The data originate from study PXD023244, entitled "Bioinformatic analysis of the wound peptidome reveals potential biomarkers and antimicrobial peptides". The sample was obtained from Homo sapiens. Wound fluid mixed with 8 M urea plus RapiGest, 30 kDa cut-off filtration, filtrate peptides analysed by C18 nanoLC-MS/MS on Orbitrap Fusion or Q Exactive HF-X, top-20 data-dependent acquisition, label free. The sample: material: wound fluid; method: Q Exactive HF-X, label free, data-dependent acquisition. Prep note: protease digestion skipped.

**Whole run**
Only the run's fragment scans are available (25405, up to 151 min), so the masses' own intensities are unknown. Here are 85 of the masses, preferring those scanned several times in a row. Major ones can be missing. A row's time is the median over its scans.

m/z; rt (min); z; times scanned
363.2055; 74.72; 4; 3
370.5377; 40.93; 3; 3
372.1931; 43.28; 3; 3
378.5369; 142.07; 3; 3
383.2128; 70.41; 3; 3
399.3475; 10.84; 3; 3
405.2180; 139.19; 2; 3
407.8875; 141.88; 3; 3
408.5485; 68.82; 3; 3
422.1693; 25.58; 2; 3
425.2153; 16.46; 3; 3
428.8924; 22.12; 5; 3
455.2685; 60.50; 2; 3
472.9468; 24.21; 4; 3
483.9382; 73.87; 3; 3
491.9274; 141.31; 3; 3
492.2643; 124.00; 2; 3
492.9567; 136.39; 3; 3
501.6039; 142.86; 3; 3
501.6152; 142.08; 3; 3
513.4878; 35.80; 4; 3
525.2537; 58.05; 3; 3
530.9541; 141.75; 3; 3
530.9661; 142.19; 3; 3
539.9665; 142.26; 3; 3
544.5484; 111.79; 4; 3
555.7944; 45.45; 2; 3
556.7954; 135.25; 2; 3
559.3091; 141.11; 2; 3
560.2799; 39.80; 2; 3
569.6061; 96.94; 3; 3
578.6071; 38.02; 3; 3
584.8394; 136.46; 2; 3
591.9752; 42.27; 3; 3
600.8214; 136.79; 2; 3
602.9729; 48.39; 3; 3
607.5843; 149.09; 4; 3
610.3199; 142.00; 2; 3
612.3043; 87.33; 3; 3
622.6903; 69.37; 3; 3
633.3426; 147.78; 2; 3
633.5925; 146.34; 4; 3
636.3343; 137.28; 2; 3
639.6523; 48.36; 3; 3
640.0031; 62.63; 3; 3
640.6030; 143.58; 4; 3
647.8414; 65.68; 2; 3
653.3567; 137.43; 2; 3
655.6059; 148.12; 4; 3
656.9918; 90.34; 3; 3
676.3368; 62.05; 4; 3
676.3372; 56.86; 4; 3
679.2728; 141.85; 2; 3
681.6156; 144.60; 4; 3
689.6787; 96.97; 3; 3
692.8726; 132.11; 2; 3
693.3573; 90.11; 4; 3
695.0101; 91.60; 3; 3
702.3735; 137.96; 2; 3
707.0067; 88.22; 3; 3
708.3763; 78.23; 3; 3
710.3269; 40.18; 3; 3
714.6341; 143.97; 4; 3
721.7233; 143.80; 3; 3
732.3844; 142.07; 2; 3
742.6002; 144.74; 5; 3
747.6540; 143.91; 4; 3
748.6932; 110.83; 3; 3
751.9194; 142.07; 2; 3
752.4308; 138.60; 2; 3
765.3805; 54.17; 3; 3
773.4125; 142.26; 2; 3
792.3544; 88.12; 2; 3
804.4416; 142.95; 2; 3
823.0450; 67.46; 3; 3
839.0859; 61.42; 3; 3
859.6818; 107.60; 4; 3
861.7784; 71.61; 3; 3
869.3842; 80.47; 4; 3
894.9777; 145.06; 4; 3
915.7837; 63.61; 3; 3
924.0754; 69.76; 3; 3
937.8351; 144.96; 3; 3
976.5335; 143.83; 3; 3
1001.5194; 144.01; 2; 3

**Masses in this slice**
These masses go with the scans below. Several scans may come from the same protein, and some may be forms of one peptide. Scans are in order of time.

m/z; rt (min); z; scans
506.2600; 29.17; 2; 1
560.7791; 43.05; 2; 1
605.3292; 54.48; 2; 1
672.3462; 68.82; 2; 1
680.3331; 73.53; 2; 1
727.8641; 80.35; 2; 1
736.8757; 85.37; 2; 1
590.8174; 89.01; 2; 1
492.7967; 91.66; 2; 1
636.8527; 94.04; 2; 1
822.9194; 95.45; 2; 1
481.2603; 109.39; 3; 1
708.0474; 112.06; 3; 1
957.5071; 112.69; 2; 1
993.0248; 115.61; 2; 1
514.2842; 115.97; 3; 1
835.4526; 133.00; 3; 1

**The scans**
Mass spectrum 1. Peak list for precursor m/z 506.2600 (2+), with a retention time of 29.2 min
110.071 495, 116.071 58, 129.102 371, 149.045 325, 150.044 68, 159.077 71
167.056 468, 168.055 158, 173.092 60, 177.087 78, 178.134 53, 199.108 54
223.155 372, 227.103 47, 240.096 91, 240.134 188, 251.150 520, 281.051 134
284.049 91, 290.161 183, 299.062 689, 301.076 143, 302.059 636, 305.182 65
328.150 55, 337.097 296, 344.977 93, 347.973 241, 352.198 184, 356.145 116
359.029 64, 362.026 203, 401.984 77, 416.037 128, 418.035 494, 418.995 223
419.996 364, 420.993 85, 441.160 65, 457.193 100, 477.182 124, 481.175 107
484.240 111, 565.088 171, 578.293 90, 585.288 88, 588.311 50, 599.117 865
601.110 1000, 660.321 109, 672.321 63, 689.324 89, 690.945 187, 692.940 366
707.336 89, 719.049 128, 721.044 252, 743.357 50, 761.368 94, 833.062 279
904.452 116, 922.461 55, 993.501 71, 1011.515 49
Peak annotations: y2 +SA (177.087), y3 +K (305.182), y6 +PEE (660.321), y7 +T (761.368), b2 +HL (251.150), b3 +T (352.198), b5 +PE (578.293), b6 +E (707.336), b8 +KS (922.461), y2-H2O (159.077), y7-H2O (743.357), b6-H2O (689.324), b8-H2O (904.452), a2 (223.155), prec (1011.515), Imm-H (110.071)
Hits:
1) HLTPEEKSA: 0.99
Protein: Hemoglobin subunit beta (HBB, P68871) (or a close relative)

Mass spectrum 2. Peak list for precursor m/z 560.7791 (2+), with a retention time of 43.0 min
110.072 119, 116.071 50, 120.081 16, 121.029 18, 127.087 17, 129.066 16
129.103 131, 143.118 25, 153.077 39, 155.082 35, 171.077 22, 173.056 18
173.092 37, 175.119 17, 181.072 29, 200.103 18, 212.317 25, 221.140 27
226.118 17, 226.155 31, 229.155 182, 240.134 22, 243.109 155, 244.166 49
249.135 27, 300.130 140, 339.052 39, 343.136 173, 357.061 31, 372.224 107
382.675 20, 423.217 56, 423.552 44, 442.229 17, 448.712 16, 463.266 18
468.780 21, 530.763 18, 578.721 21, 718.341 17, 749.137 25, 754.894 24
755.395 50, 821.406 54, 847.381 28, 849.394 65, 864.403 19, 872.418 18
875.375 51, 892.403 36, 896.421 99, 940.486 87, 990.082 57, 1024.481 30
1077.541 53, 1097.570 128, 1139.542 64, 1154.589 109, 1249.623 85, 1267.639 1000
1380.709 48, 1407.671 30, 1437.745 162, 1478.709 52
Peak annotations: none
Hits: no peptide assigned

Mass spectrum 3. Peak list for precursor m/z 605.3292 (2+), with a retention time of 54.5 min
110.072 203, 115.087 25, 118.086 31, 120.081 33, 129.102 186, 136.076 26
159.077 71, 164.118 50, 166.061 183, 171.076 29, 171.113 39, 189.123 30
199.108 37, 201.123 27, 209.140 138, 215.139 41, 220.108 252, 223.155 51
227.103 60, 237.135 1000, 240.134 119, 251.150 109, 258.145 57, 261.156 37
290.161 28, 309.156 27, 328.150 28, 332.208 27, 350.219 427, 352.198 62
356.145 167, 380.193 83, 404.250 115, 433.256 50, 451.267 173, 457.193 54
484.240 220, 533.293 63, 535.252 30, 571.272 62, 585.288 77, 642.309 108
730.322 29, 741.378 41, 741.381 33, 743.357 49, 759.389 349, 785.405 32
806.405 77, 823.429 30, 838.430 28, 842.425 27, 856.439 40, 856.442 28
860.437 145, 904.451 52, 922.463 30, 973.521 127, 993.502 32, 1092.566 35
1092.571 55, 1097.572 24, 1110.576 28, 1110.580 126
Peak annotations: y1 +V (118.086), y2 +A (189.123), y4 +KS (404.250), y5 +E (533.293), y7 +PE (759.389), y8 +T (860.437), y9 +L (973.521), y10 +H (1110.580), b2 +VH (237.135), b3 +L (350.219), b4 +T (451.267), b7 +PEE (806.405), b10 +KSA (1092.566), y2-H2O (171.113), y3-H2O (258.145), y7-H2O (741.378), y8-H2O (842.425), b3-H2O (332.208), b4-H2O (433.256), a2 (209.140), internal SA (159.077), internal TP (199.108), internal LT (215.139), internal HL-CO (223.155), internal PE (227.103), internal HL (251.150), internal TPE (328.150), internal HLT (352.198), internal PEE (356.145), internal TPEE (457.193), internal PEEK (484.240), internal PEEKS (571.272), internal PEEKSA (642.309), Imm-H (110.072)
Hits:
1) VHLTPEEKSAV: 0.99
Protein: Hemoglobin subunit beta (HBB, P68871) (or a close relative)

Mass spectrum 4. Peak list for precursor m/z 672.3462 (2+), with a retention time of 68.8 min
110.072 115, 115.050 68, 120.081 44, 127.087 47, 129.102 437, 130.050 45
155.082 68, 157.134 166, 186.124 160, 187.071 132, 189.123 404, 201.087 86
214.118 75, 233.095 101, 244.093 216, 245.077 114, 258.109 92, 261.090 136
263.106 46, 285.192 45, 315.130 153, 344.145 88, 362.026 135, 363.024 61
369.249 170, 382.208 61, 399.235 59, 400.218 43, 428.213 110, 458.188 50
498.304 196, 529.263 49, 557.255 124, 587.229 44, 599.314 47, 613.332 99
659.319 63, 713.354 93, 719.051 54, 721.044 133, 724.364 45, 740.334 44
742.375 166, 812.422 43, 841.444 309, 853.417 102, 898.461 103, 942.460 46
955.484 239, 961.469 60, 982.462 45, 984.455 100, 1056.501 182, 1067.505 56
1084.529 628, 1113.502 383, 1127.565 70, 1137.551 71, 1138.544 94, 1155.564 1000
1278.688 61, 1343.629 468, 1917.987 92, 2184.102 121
Peak annotations: y2 +LG (189.123), b2 +GK (186.124), b3 +V (285.192), b4 +N (399.235), b5 +V (498.304), b6 +D (613.332), b7 +E (742.375), b8 +V (841.444), b9 +G (898.461), b10 +G (955.484), b11 +E (1084.529), b12 +A (1155.564), y5-H2O (428.213), b4-NH3 (382.208), b7-H2O (724.364), b11-NH3 (1067.505), b12-H2O (1137.551), b12-NH3 (1138.544), a12 (1127.565), internal GG (115.050), internal GE (187.071), internal EA (201.087), internal VN (214.118), internal GGE (244.093), internal DE (245.077), internal GEA (258.109), internal GGEA (315.130), internal VDE (344.145), internal NVDE (458.188)
Hits:
1) GKVNVDEVGGEALG: 0.99
Protein: Hemoglobin subunit beta (HBB, P68871) (or a close relative)

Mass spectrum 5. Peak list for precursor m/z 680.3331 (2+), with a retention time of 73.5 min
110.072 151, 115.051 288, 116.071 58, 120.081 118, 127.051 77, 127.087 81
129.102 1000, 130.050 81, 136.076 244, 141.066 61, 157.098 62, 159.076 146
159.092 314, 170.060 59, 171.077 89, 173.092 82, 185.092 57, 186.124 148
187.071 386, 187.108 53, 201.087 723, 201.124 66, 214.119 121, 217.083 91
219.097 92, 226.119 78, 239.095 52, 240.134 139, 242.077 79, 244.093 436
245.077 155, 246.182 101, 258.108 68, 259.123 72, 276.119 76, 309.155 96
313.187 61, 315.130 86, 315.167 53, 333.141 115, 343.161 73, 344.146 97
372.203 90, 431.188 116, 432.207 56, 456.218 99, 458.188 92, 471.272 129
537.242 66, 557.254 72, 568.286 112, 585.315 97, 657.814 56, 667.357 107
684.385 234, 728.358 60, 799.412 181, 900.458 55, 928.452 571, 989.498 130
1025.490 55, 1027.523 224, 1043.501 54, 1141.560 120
Peak annotations: y2 +EA (219.097), y3 +G (276.119), y4 +G (333.141), y5 +V (432.207), b3 +WGK (372.203), b4 +V (471.272), b5 +N (585.315), b6 +V (684.385), b7 +D (799.412), b8 +E (928.452), b9 +V (1027.523), b11 +GG (1141.560), y2-H2O (201.087), y3-H2O (258.108), y4-H2O (315.130), b5-NH3 (568.286), b6-NH3 (667.357), b8-NH3++ (456.218), a8 (900.458), internal VGG (214.119), internal GGE (244.093), internal VNV (313.187), internal EVGG (343.161), internal VDE (344.146), internal NVDE (458.188), Imm-W (159.092)
Hits:
1) WGKVNVDEVGGEA: 0.99
Protein: Hemoglobin subunit beta (HBB, P68871) (or a close relative)

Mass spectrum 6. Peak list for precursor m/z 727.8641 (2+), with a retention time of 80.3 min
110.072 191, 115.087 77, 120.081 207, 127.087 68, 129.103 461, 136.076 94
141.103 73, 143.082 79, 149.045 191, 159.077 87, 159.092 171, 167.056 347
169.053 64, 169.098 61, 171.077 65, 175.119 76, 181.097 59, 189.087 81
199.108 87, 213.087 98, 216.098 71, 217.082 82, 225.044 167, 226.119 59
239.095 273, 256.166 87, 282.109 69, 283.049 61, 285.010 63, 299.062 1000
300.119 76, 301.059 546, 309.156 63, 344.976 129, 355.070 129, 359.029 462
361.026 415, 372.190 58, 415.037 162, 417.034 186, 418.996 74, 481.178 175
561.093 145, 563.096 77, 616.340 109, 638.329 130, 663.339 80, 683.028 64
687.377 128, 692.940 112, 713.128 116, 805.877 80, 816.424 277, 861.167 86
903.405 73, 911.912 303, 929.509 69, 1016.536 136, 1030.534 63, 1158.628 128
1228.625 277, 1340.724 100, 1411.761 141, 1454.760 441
Peak annotations: y1 +R (175.119), y6 (616.340), y7 +A (687.377), y8 +E (816.424), y9 +L (929.509), y10 +S (1016.536), y12 +PD (1228.625), y13++ +P (663.339), a2 (199.108)
Hits:
1) EPPDSLEAAEAGIR: 0.90
Protein: Spectrin beta chain, erythrocytic (SPTB, P11277)

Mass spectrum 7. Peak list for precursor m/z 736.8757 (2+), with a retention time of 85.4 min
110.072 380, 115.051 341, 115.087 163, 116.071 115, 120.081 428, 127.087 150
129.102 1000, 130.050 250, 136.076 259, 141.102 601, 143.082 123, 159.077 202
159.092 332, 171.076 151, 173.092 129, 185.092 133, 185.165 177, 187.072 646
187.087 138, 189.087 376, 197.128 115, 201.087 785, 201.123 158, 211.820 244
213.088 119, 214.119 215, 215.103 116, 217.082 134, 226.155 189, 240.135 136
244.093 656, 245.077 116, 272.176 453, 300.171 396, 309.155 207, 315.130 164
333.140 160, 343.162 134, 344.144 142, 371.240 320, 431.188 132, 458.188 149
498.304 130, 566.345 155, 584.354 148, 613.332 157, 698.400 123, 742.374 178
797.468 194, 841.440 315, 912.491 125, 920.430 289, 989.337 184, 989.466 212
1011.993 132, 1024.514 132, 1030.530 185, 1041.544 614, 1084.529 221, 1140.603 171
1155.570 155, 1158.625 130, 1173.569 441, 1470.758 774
Compared with scan 5, this peptide measures about 113.09 Da heavier. Recurring here: that scan's y4. Shifted by that mass: scan 5's b4 to 584.354 (b5 here), b5 to 698.400 (b6 here), b6 to 797.468 (b7 here), b7 to 912.491 (b8 here), b8 to 1041.544 (b9 here).
Peak annotations: y4 (333.140), y12 (1173.569), b2 +LW (300.171), b5 +GKV (584.354), b6 +N (698.400), b7 +V (797.468), b8 +D (912.491), b9 +E (1041.544), b10 +V (1140.603), y2-H2O (201.087), y4-H2O (315.130), y12-H2O (1155.570), b5-H2O (566.345), b9-NH3 (1024.514), a2 (272.176), internal VGG (214.119), internal GGE (244.093), internal EVGG (343.162), internal VDE (344.144), internal NVDE (458.188), Imm-W (159.092)
Hits:
1) LWGKVNVDEVGGEA: 0.99
Protein: Hemoglobin subunit beta (HBB, P68871) (or a close relative)

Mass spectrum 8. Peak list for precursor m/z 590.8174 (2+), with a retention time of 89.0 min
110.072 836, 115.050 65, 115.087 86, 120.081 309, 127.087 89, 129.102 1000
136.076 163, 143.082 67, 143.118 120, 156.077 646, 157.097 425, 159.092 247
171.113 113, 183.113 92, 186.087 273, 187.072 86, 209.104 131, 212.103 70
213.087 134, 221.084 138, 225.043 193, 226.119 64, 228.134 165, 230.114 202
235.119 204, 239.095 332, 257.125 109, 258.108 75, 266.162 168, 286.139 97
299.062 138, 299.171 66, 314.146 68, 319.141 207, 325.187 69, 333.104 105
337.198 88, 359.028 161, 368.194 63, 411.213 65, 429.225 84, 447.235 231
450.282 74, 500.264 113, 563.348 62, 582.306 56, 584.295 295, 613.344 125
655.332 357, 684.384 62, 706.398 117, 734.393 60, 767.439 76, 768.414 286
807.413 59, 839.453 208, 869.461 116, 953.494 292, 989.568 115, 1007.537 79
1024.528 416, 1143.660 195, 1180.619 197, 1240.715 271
Peak annotations: y1 +H (156.077), y2 +Y (319.141), y3 +K (447.235), y4 +H (584.295), y5 +A (655.332), y6 +L (768.414), y7 +A (839.453), y8 +N (953.494), y9 +A (1024.528), b2 +GV (157.097), b3 +A (228.134), b8 (734.393), y3-H2O (429.225), b10-H2O (1007.537), a2 (129.102), a8 (706.398), prec-NH3++ (582.306), prec (1180.619), internal VA-CO (143.118), internal VA (171.113), internal AN (186.087), internal AH (209.104), internal ANA (257.125), internal HK (266.162), internal NAL (299.171), internal AHK (337.198), internal LAHK (450.282), internal AHKY (500.264), Imm-H (110.072), Imm-Y (136.076)
Hits:
1) GVANALAHKYH: 0.99
Protein: Hemoglobin subunit beta (HBB, P68871) (or a close relative)

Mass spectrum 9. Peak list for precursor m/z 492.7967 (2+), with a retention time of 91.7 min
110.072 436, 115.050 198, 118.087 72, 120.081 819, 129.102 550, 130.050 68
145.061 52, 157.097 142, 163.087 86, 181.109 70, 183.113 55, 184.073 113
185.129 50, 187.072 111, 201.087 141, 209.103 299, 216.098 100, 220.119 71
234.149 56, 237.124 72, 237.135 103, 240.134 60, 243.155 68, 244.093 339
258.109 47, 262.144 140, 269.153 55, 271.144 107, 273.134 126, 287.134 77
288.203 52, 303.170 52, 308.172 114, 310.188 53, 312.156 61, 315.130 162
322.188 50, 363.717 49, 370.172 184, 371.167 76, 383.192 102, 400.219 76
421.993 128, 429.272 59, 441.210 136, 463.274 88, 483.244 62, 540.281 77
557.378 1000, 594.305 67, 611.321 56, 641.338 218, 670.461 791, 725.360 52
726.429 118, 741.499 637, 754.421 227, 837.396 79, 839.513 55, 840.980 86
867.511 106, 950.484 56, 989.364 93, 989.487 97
Peak annotations: y1 +V (118.087), y5 (557.378), y6 +L (670.461), y7 +A (741.499), b2 +GG (115.050), b3 +E (244.093), b4 +A (315.130), b7 +LGR (641.338), b8 +L (754.421), b9 +L (867.511), a3 (216.098), a4 (287.134), a8 (726.429), a9 (839.513), internal GEA (258.109)
Hits:
1) GGEALGRLLV: 0.99
Protein: Hemoglobin subunit beta (HBB, P68871) (or a close relative)

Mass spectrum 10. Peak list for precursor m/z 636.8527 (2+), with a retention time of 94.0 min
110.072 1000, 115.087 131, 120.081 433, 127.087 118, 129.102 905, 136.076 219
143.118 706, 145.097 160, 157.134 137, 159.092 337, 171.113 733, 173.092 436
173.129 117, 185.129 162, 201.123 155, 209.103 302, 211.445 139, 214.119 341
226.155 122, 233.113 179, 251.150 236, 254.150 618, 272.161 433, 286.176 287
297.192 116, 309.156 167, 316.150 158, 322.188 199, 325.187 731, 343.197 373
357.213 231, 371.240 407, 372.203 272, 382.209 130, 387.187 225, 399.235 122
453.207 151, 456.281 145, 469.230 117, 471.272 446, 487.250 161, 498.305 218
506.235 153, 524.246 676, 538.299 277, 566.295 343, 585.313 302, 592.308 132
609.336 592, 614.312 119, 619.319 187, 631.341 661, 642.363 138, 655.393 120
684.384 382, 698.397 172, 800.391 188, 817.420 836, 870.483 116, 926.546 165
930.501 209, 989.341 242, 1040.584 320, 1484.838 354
Peak annotations: y2 +VD (233.113), y6 (631.341), y7 +W (817.420), y8 +L (930.501), b2 +AV (171.113), b3 +T (272.161), b4 +A (343.197), b5 +L (456.281), b6 +W (642.363), b9 +GKV (926.546), b10 +N (1040.584), y6-NH3 (614.312), y7-NH3 (800.391), b3-H2O (254.150), b4-H2O (325.187), a2 (143.118), internal TAL (286.176), internal WGK (372.203), internal GKVN (399.235), internal WGKV (471.272), Imm-W (159.092)
Hits:
1) AVTALWGKVNVD: 0.99
Protein: Hemoglobin subunit beta (HBB, P68871) (or a close relative)

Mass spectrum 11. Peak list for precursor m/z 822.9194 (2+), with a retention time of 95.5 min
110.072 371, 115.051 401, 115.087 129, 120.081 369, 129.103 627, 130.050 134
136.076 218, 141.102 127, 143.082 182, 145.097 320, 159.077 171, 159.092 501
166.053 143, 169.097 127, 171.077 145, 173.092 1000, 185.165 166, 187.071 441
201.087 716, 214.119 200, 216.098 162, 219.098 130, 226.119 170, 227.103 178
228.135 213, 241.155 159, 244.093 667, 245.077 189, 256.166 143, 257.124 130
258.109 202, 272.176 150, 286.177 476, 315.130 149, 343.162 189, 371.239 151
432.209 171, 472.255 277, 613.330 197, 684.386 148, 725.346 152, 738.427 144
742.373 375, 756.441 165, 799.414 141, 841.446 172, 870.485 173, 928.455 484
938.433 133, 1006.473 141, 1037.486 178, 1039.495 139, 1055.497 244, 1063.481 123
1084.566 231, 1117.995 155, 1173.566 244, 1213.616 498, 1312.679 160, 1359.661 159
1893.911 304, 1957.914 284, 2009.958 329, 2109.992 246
Relative to scan 7, this peptide measures about 172.09 Da heavier. The peaks in common include that scan's y12. Moved by the same mass: that scan's b2 to 472.255 (b4 here), b5 to 756.441 (b7 here), b6 to 870.485 (b8 here), b9 to 1213.616 (b11 here), b10 to 1312.679 (b12 here).
Peak annotations: y2 +EA (219.098), y5 +VGG (432.209), y12 (1173.566), y13 +W (1359.661), b2 +TA (173.092), b3 +L (286.177), b4 +W (472.255), b7 +GKV (756.441), b8 +N (870.485), b11 +VDE (1213.616), b12 +V (1312.679), y2-H2O (201.087), y3-H2O (258.109), y4-H2O (315.130), b7-H2O (738.427), a2 (145.097), internal VGG (214.119), internal GGE (244.093), internal EVGG (343.162), Imm-W (159.092)
Hits:
1) TALWGKVNVDEVGGEA: 0.99
Protein: Hemoglobin subunit beta (HBB, P68871) (or a close relative)

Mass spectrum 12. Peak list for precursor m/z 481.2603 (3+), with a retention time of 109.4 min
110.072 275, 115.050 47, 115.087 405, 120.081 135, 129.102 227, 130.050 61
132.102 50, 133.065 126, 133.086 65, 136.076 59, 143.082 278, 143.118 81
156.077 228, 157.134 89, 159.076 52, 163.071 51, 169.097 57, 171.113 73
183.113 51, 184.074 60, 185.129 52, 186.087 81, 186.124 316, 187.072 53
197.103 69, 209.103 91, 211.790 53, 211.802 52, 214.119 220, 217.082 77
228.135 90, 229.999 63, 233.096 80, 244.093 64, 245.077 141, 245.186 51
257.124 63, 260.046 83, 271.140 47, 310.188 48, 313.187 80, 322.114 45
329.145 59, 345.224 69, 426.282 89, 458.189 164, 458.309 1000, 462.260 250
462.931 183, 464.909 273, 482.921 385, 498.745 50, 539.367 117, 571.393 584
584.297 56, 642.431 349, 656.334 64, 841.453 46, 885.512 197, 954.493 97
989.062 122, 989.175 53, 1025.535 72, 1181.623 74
Peak annotations: y1 +L (132.102), y2 +L (245.186), y4 +GR (458.309), y5 +L (571.393), y6 +A (642.431), y9 +GGE (885.512), b2 +NV (214.119), b3 +D (329.145), b4 +E (458.189), a2 (186.124), internal GGE (244.093)
Hits:
1) NVDEVGGEALGRLL: 0.99
Protein: Hemoglobin subunit beta (HBB, P68871) (or a close relative)

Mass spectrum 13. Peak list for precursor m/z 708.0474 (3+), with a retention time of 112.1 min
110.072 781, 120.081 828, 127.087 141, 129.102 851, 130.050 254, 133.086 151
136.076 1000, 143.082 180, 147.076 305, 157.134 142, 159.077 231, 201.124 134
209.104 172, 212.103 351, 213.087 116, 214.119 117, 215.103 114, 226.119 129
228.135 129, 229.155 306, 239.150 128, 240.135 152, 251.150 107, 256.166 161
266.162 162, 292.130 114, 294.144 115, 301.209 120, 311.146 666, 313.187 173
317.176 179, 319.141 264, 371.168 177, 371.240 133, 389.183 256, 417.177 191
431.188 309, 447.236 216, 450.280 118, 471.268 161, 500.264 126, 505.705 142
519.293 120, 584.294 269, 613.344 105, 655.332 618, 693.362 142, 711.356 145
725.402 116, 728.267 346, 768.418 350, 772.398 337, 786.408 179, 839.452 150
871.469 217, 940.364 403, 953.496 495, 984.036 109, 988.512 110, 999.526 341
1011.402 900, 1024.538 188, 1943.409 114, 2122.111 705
Against scan 8, the neutral mass is about 941.50 Da heavier. Recurring here: scan 8's y2, y3, y4, y5, y6, y7, y8 and y9.
Peak annotations: y2 +YH (319.141), y3 +K (447.236), y4 +H (584.294), y5 +A (655.332), y6 +L (768.418), y7 +A (839.452), y8 +N (953.496), y9 +A (1024.538), y14++ (725.402), b4 (417.177), b7 +QKV (772.398), b8 +V (871.469), b10 +AG (999.526), b10++ (500.264), b19++ (984.036), a3 (226.119), a4 (389.183), prec (2122.111), internal VAG (228.135), internal ALA (256.166), internal LAHK (450.280), internal YQKV (519.293), Imm-H (110.072), Imm-Y (136.076)
Hits:
1) (pyro)-QAAYQKVVAGVANALAHKYH: 0.99
Protein: Hemoglobin subunit beta (HBB, P68871) (or a close relative)

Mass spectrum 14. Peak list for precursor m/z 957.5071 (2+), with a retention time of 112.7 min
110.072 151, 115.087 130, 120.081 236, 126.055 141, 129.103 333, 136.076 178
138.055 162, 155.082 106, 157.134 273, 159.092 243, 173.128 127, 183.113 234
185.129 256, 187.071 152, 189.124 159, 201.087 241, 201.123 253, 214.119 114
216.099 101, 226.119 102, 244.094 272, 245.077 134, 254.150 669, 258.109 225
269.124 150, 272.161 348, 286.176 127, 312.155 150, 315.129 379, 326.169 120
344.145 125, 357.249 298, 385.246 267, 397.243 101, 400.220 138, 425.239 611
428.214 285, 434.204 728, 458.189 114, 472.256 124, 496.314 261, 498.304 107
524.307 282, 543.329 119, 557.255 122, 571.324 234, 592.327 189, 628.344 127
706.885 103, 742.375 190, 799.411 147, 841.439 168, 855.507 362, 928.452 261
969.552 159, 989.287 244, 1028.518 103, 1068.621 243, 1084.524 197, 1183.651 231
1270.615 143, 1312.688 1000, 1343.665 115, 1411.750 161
Relative to scan 4, this peptide measures about 570.32 Da heavier. Recurring here: that scan's y2. Shifted by that mass: scan 4's b3 to 855.507 (b8 here), b4 to 969.552 (b9 here), b5 to 1068.621 (b10 here), b6 to 1183.651 (b11 here), b7 to 1312.688 (b12 here).
Peak annotations: y2 +LG (189.124), b2 +VT (201.123), b3 +A (272.161), b4 +L (385.246), b5 +W (571.324), b6 +G (628.344), b8 +KV (855.507), b9 +N (969.552), b10 +V (1068.621), b11 +D (1183.651), b11++ (592.327), b12 +E (1312.688), b13 +V (1411.750), y5-H2O (428.214), b2-H2O (183.113), b3-H2O (254.150), a2 (173.128), a4 (357.249), a5 (543.329), internal VGG (214.119), internal GGE (244.094), internal GEA (258.109), internal TAL (286.176), internal GGEA (315.129), internal VDE (344.145), internal NVDE (458.189), internal TALW (472.256), Imm-W (159.092)
Hits:
1) VTALWGKVNVDEVGGEALG: 0.99
Protein: Hemoglobin subunit beta (HBB, P68871) (or a close relative)

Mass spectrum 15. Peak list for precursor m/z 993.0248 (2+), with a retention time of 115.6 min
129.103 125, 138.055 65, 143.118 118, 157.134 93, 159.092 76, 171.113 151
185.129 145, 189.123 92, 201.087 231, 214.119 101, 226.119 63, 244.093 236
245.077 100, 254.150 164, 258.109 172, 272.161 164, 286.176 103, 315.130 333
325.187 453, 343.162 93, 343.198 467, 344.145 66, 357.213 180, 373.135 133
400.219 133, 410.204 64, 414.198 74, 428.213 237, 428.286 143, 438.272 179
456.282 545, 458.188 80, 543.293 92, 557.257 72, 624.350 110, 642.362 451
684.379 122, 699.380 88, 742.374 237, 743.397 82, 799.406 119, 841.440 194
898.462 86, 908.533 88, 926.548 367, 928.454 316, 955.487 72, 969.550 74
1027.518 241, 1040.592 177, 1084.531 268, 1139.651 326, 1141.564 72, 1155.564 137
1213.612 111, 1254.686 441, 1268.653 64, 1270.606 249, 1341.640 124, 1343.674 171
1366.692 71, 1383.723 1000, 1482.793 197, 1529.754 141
Against scan 14, the neutral mass is about 71.04 Da heavier. The peaks in common include scan 14's y2. Shifted by that mass: scan 14's b2 to 272.161 (b3 here), b3 to 343.198 (b4 here), b4 to 456.282 (b5 here), b5 to 642.362 (b6 here), b6 to 699.380 (b7 here).
Peak annotations: y2 +LG (189.123), y14 (1343.674), y15 +W (1529.754), b2 +AV (171.113), b3 +T (272.161), b4 +A (343.198), b5 +L (456.282), b6 +W (642.362), b7 +G (699.380), b9 +KV (926.548), b10 +N (1040.592), b11 +V (1139.651), b12 +D (1254.686), b13 +E (1383.723), b14 +V (1482.793), y5-H2O (428.213), y13-H2O (1268.653), b3-H2O (254.150), b4-H2O (325.187), b5-H2O (438.272), b6-H2O (624.350), b9-H2O (908.533), b13-NH3 (1366.692), a2 (143.118), a5 (428.286), internal AL-CO (157.134), internal AL (185.129), internal EA (201.087), internal VN (214.119), internal GGE (244.093), internal DE (245.077), internal GEA (258.109), internal TAL (286.176), internal GGEA (315.130), internal EVGG (343.162), internal VDE (344.145), internal NVDE (458.188), Imm-W (159.092)
Hits:
1) AVTALWGKVNVDEVGGEALG: 0.99
Protein: Hemoglobin subunit beta (HBB, P68871) (or a close relative)

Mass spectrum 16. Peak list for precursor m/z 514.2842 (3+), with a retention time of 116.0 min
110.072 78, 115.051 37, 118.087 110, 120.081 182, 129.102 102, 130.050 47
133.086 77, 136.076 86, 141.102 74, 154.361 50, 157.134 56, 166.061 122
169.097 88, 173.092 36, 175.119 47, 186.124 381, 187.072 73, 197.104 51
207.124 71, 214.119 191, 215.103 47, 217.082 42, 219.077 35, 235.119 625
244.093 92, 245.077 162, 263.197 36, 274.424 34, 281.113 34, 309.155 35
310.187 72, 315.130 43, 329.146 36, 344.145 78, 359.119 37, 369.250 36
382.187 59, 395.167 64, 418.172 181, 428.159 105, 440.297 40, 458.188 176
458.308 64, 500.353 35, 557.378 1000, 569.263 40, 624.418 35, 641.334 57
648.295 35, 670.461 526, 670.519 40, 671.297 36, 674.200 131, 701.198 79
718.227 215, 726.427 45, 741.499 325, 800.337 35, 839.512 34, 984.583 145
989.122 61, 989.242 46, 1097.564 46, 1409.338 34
Compared with scan 12, this peptide measures about 99.07 Da heavier. Shared peaks include that scan's b2, b3 and b4. Moved by the same mass: scan 12's y4 to 557.378 (y5 here), y5 to 670.461 (y6 here), y6 to 741.499 (y7 here), y9 to 984.583 (y10 here).
Peak annotations: y1 +V (118.087), y4 +RLL (500.353), y5 +G (557.378), y6 +L (670.461), y7 +A (741.499), y10 +GGE (984.583), b2 +NV (214.119), b3 +D (329.146), b4 +E (458.188), b7 +VGG (671.297), b8 +E (800.337), a2 (186.124), internal GG (115.051), internal GE (187.072), internal VD (215.103), internal DE-CO (217.082), internal GGE (244.093), internal DE (245.077), internal GGEA (315.130), internal VDE (344.145), internal LGRL (440.297)
Hits:
1) NVDEVGGEALGRLLV: 0.99
Protein: Hemoglobin subunit beta (HBB, P68871) (or a close relative)

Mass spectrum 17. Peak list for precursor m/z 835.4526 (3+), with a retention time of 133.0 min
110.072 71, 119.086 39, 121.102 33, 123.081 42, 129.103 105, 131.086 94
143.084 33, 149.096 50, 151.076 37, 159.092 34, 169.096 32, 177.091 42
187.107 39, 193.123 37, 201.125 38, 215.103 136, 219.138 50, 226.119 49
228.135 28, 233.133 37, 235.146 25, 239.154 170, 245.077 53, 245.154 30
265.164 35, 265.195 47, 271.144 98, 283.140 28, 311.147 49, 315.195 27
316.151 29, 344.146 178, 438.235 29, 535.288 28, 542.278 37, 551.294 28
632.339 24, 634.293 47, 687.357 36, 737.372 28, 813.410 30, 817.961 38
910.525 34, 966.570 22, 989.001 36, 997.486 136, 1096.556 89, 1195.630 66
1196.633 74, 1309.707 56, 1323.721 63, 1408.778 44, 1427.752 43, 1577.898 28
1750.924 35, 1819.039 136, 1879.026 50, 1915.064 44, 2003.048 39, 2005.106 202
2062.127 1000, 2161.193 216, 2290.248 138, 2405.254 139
Peak annotations: y4 (551.294), y5 +W (737.372), y7 +YP (997.486), y8 +V (1096.556), y9 +V (1195.630), y12 +RLL (1577.898), y13++ +G (817.961), y15 +AL (1819.039), y17 +GE (2005.106), y18 +G (2062.127), y19 +V (2161.193), y20 +E (2290.248), y21 +D (2405.254), b2 +VD (215.103), b3 +E (344.146), b11++ (542.278), b12 +L (1196.633), b13 +L (1309.707), b14 +V (1408.778), b17-NH3 (1750.924), a2 (187.107), a3 (316.151), internal DE (245.077), Imm-W (159.092)
Hits:
1) VDEVGGEALGRLLVVYPWTQRF: 0.99
Protein: Hemoglobin subunit beta (HBB, P68871) (or a close relative)

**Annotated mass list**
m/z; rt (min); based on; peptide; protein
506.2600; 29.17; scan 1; HLTPEEKSA; HBB (or a close relative)
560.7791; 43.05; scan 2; unlabelled; -
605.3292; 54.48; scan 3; VHLTPEEKSAV; HBB (or a close relative)
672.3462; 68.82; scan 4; GKVNVDEVGGEALG; HBB (or a close relative)
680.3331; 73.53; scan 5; WGKVNVDEVGGEA; HBB (or a close relative)
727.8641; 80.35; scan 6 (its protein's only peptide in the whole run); EPPDSLEAAEAGIR; SPTB (rests on one peptide)
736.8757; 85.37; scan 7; LWGKVNVDEVGGEA; HBB (or a close relative)
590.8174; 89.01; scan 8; GVANALAHKYH; HBB (or a close relative)
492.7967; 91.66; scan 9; GGEALGRLLV; HBB (or a close relative)
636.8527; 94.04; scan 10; AVTALWGKVNVD; HBB (or a close relative)
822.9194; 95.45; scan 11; TALWGKVNVDEVGGEA; HBB (or a close relative)
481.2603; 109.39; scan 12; NVDEVGGEALGRLL; HBB (or a close relative)
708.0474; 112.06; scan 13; (pyro)-QAAYQKVVAGVANALAHKYH; HBB (or a close relative)
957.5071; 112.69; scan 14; VTALWGKVNVDEVGGEALG; HBB (or a close relative)
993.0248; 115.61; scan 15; AVTALWGKVNVDEVGGEALG; HBB (or a close relative)
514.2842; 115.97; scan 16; NVDEVGGEALGRLLV; HBB (or a close relative)
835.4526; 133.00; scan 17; VDEVGGEALGRLLVVYPWTQRF; HBB (or a close relative)

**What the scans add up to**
- Scans 1, 3, 4, 5, 7, 8, 9, 10, 11, 12, 13, 14, 15, 16 and 17: 15 peptides of Hemoglobin subunit beta (HBB, P68871). These scans cover residues 2-42 and 128-147 of its 147 residues. 3 of the peptides could also come from a close relative.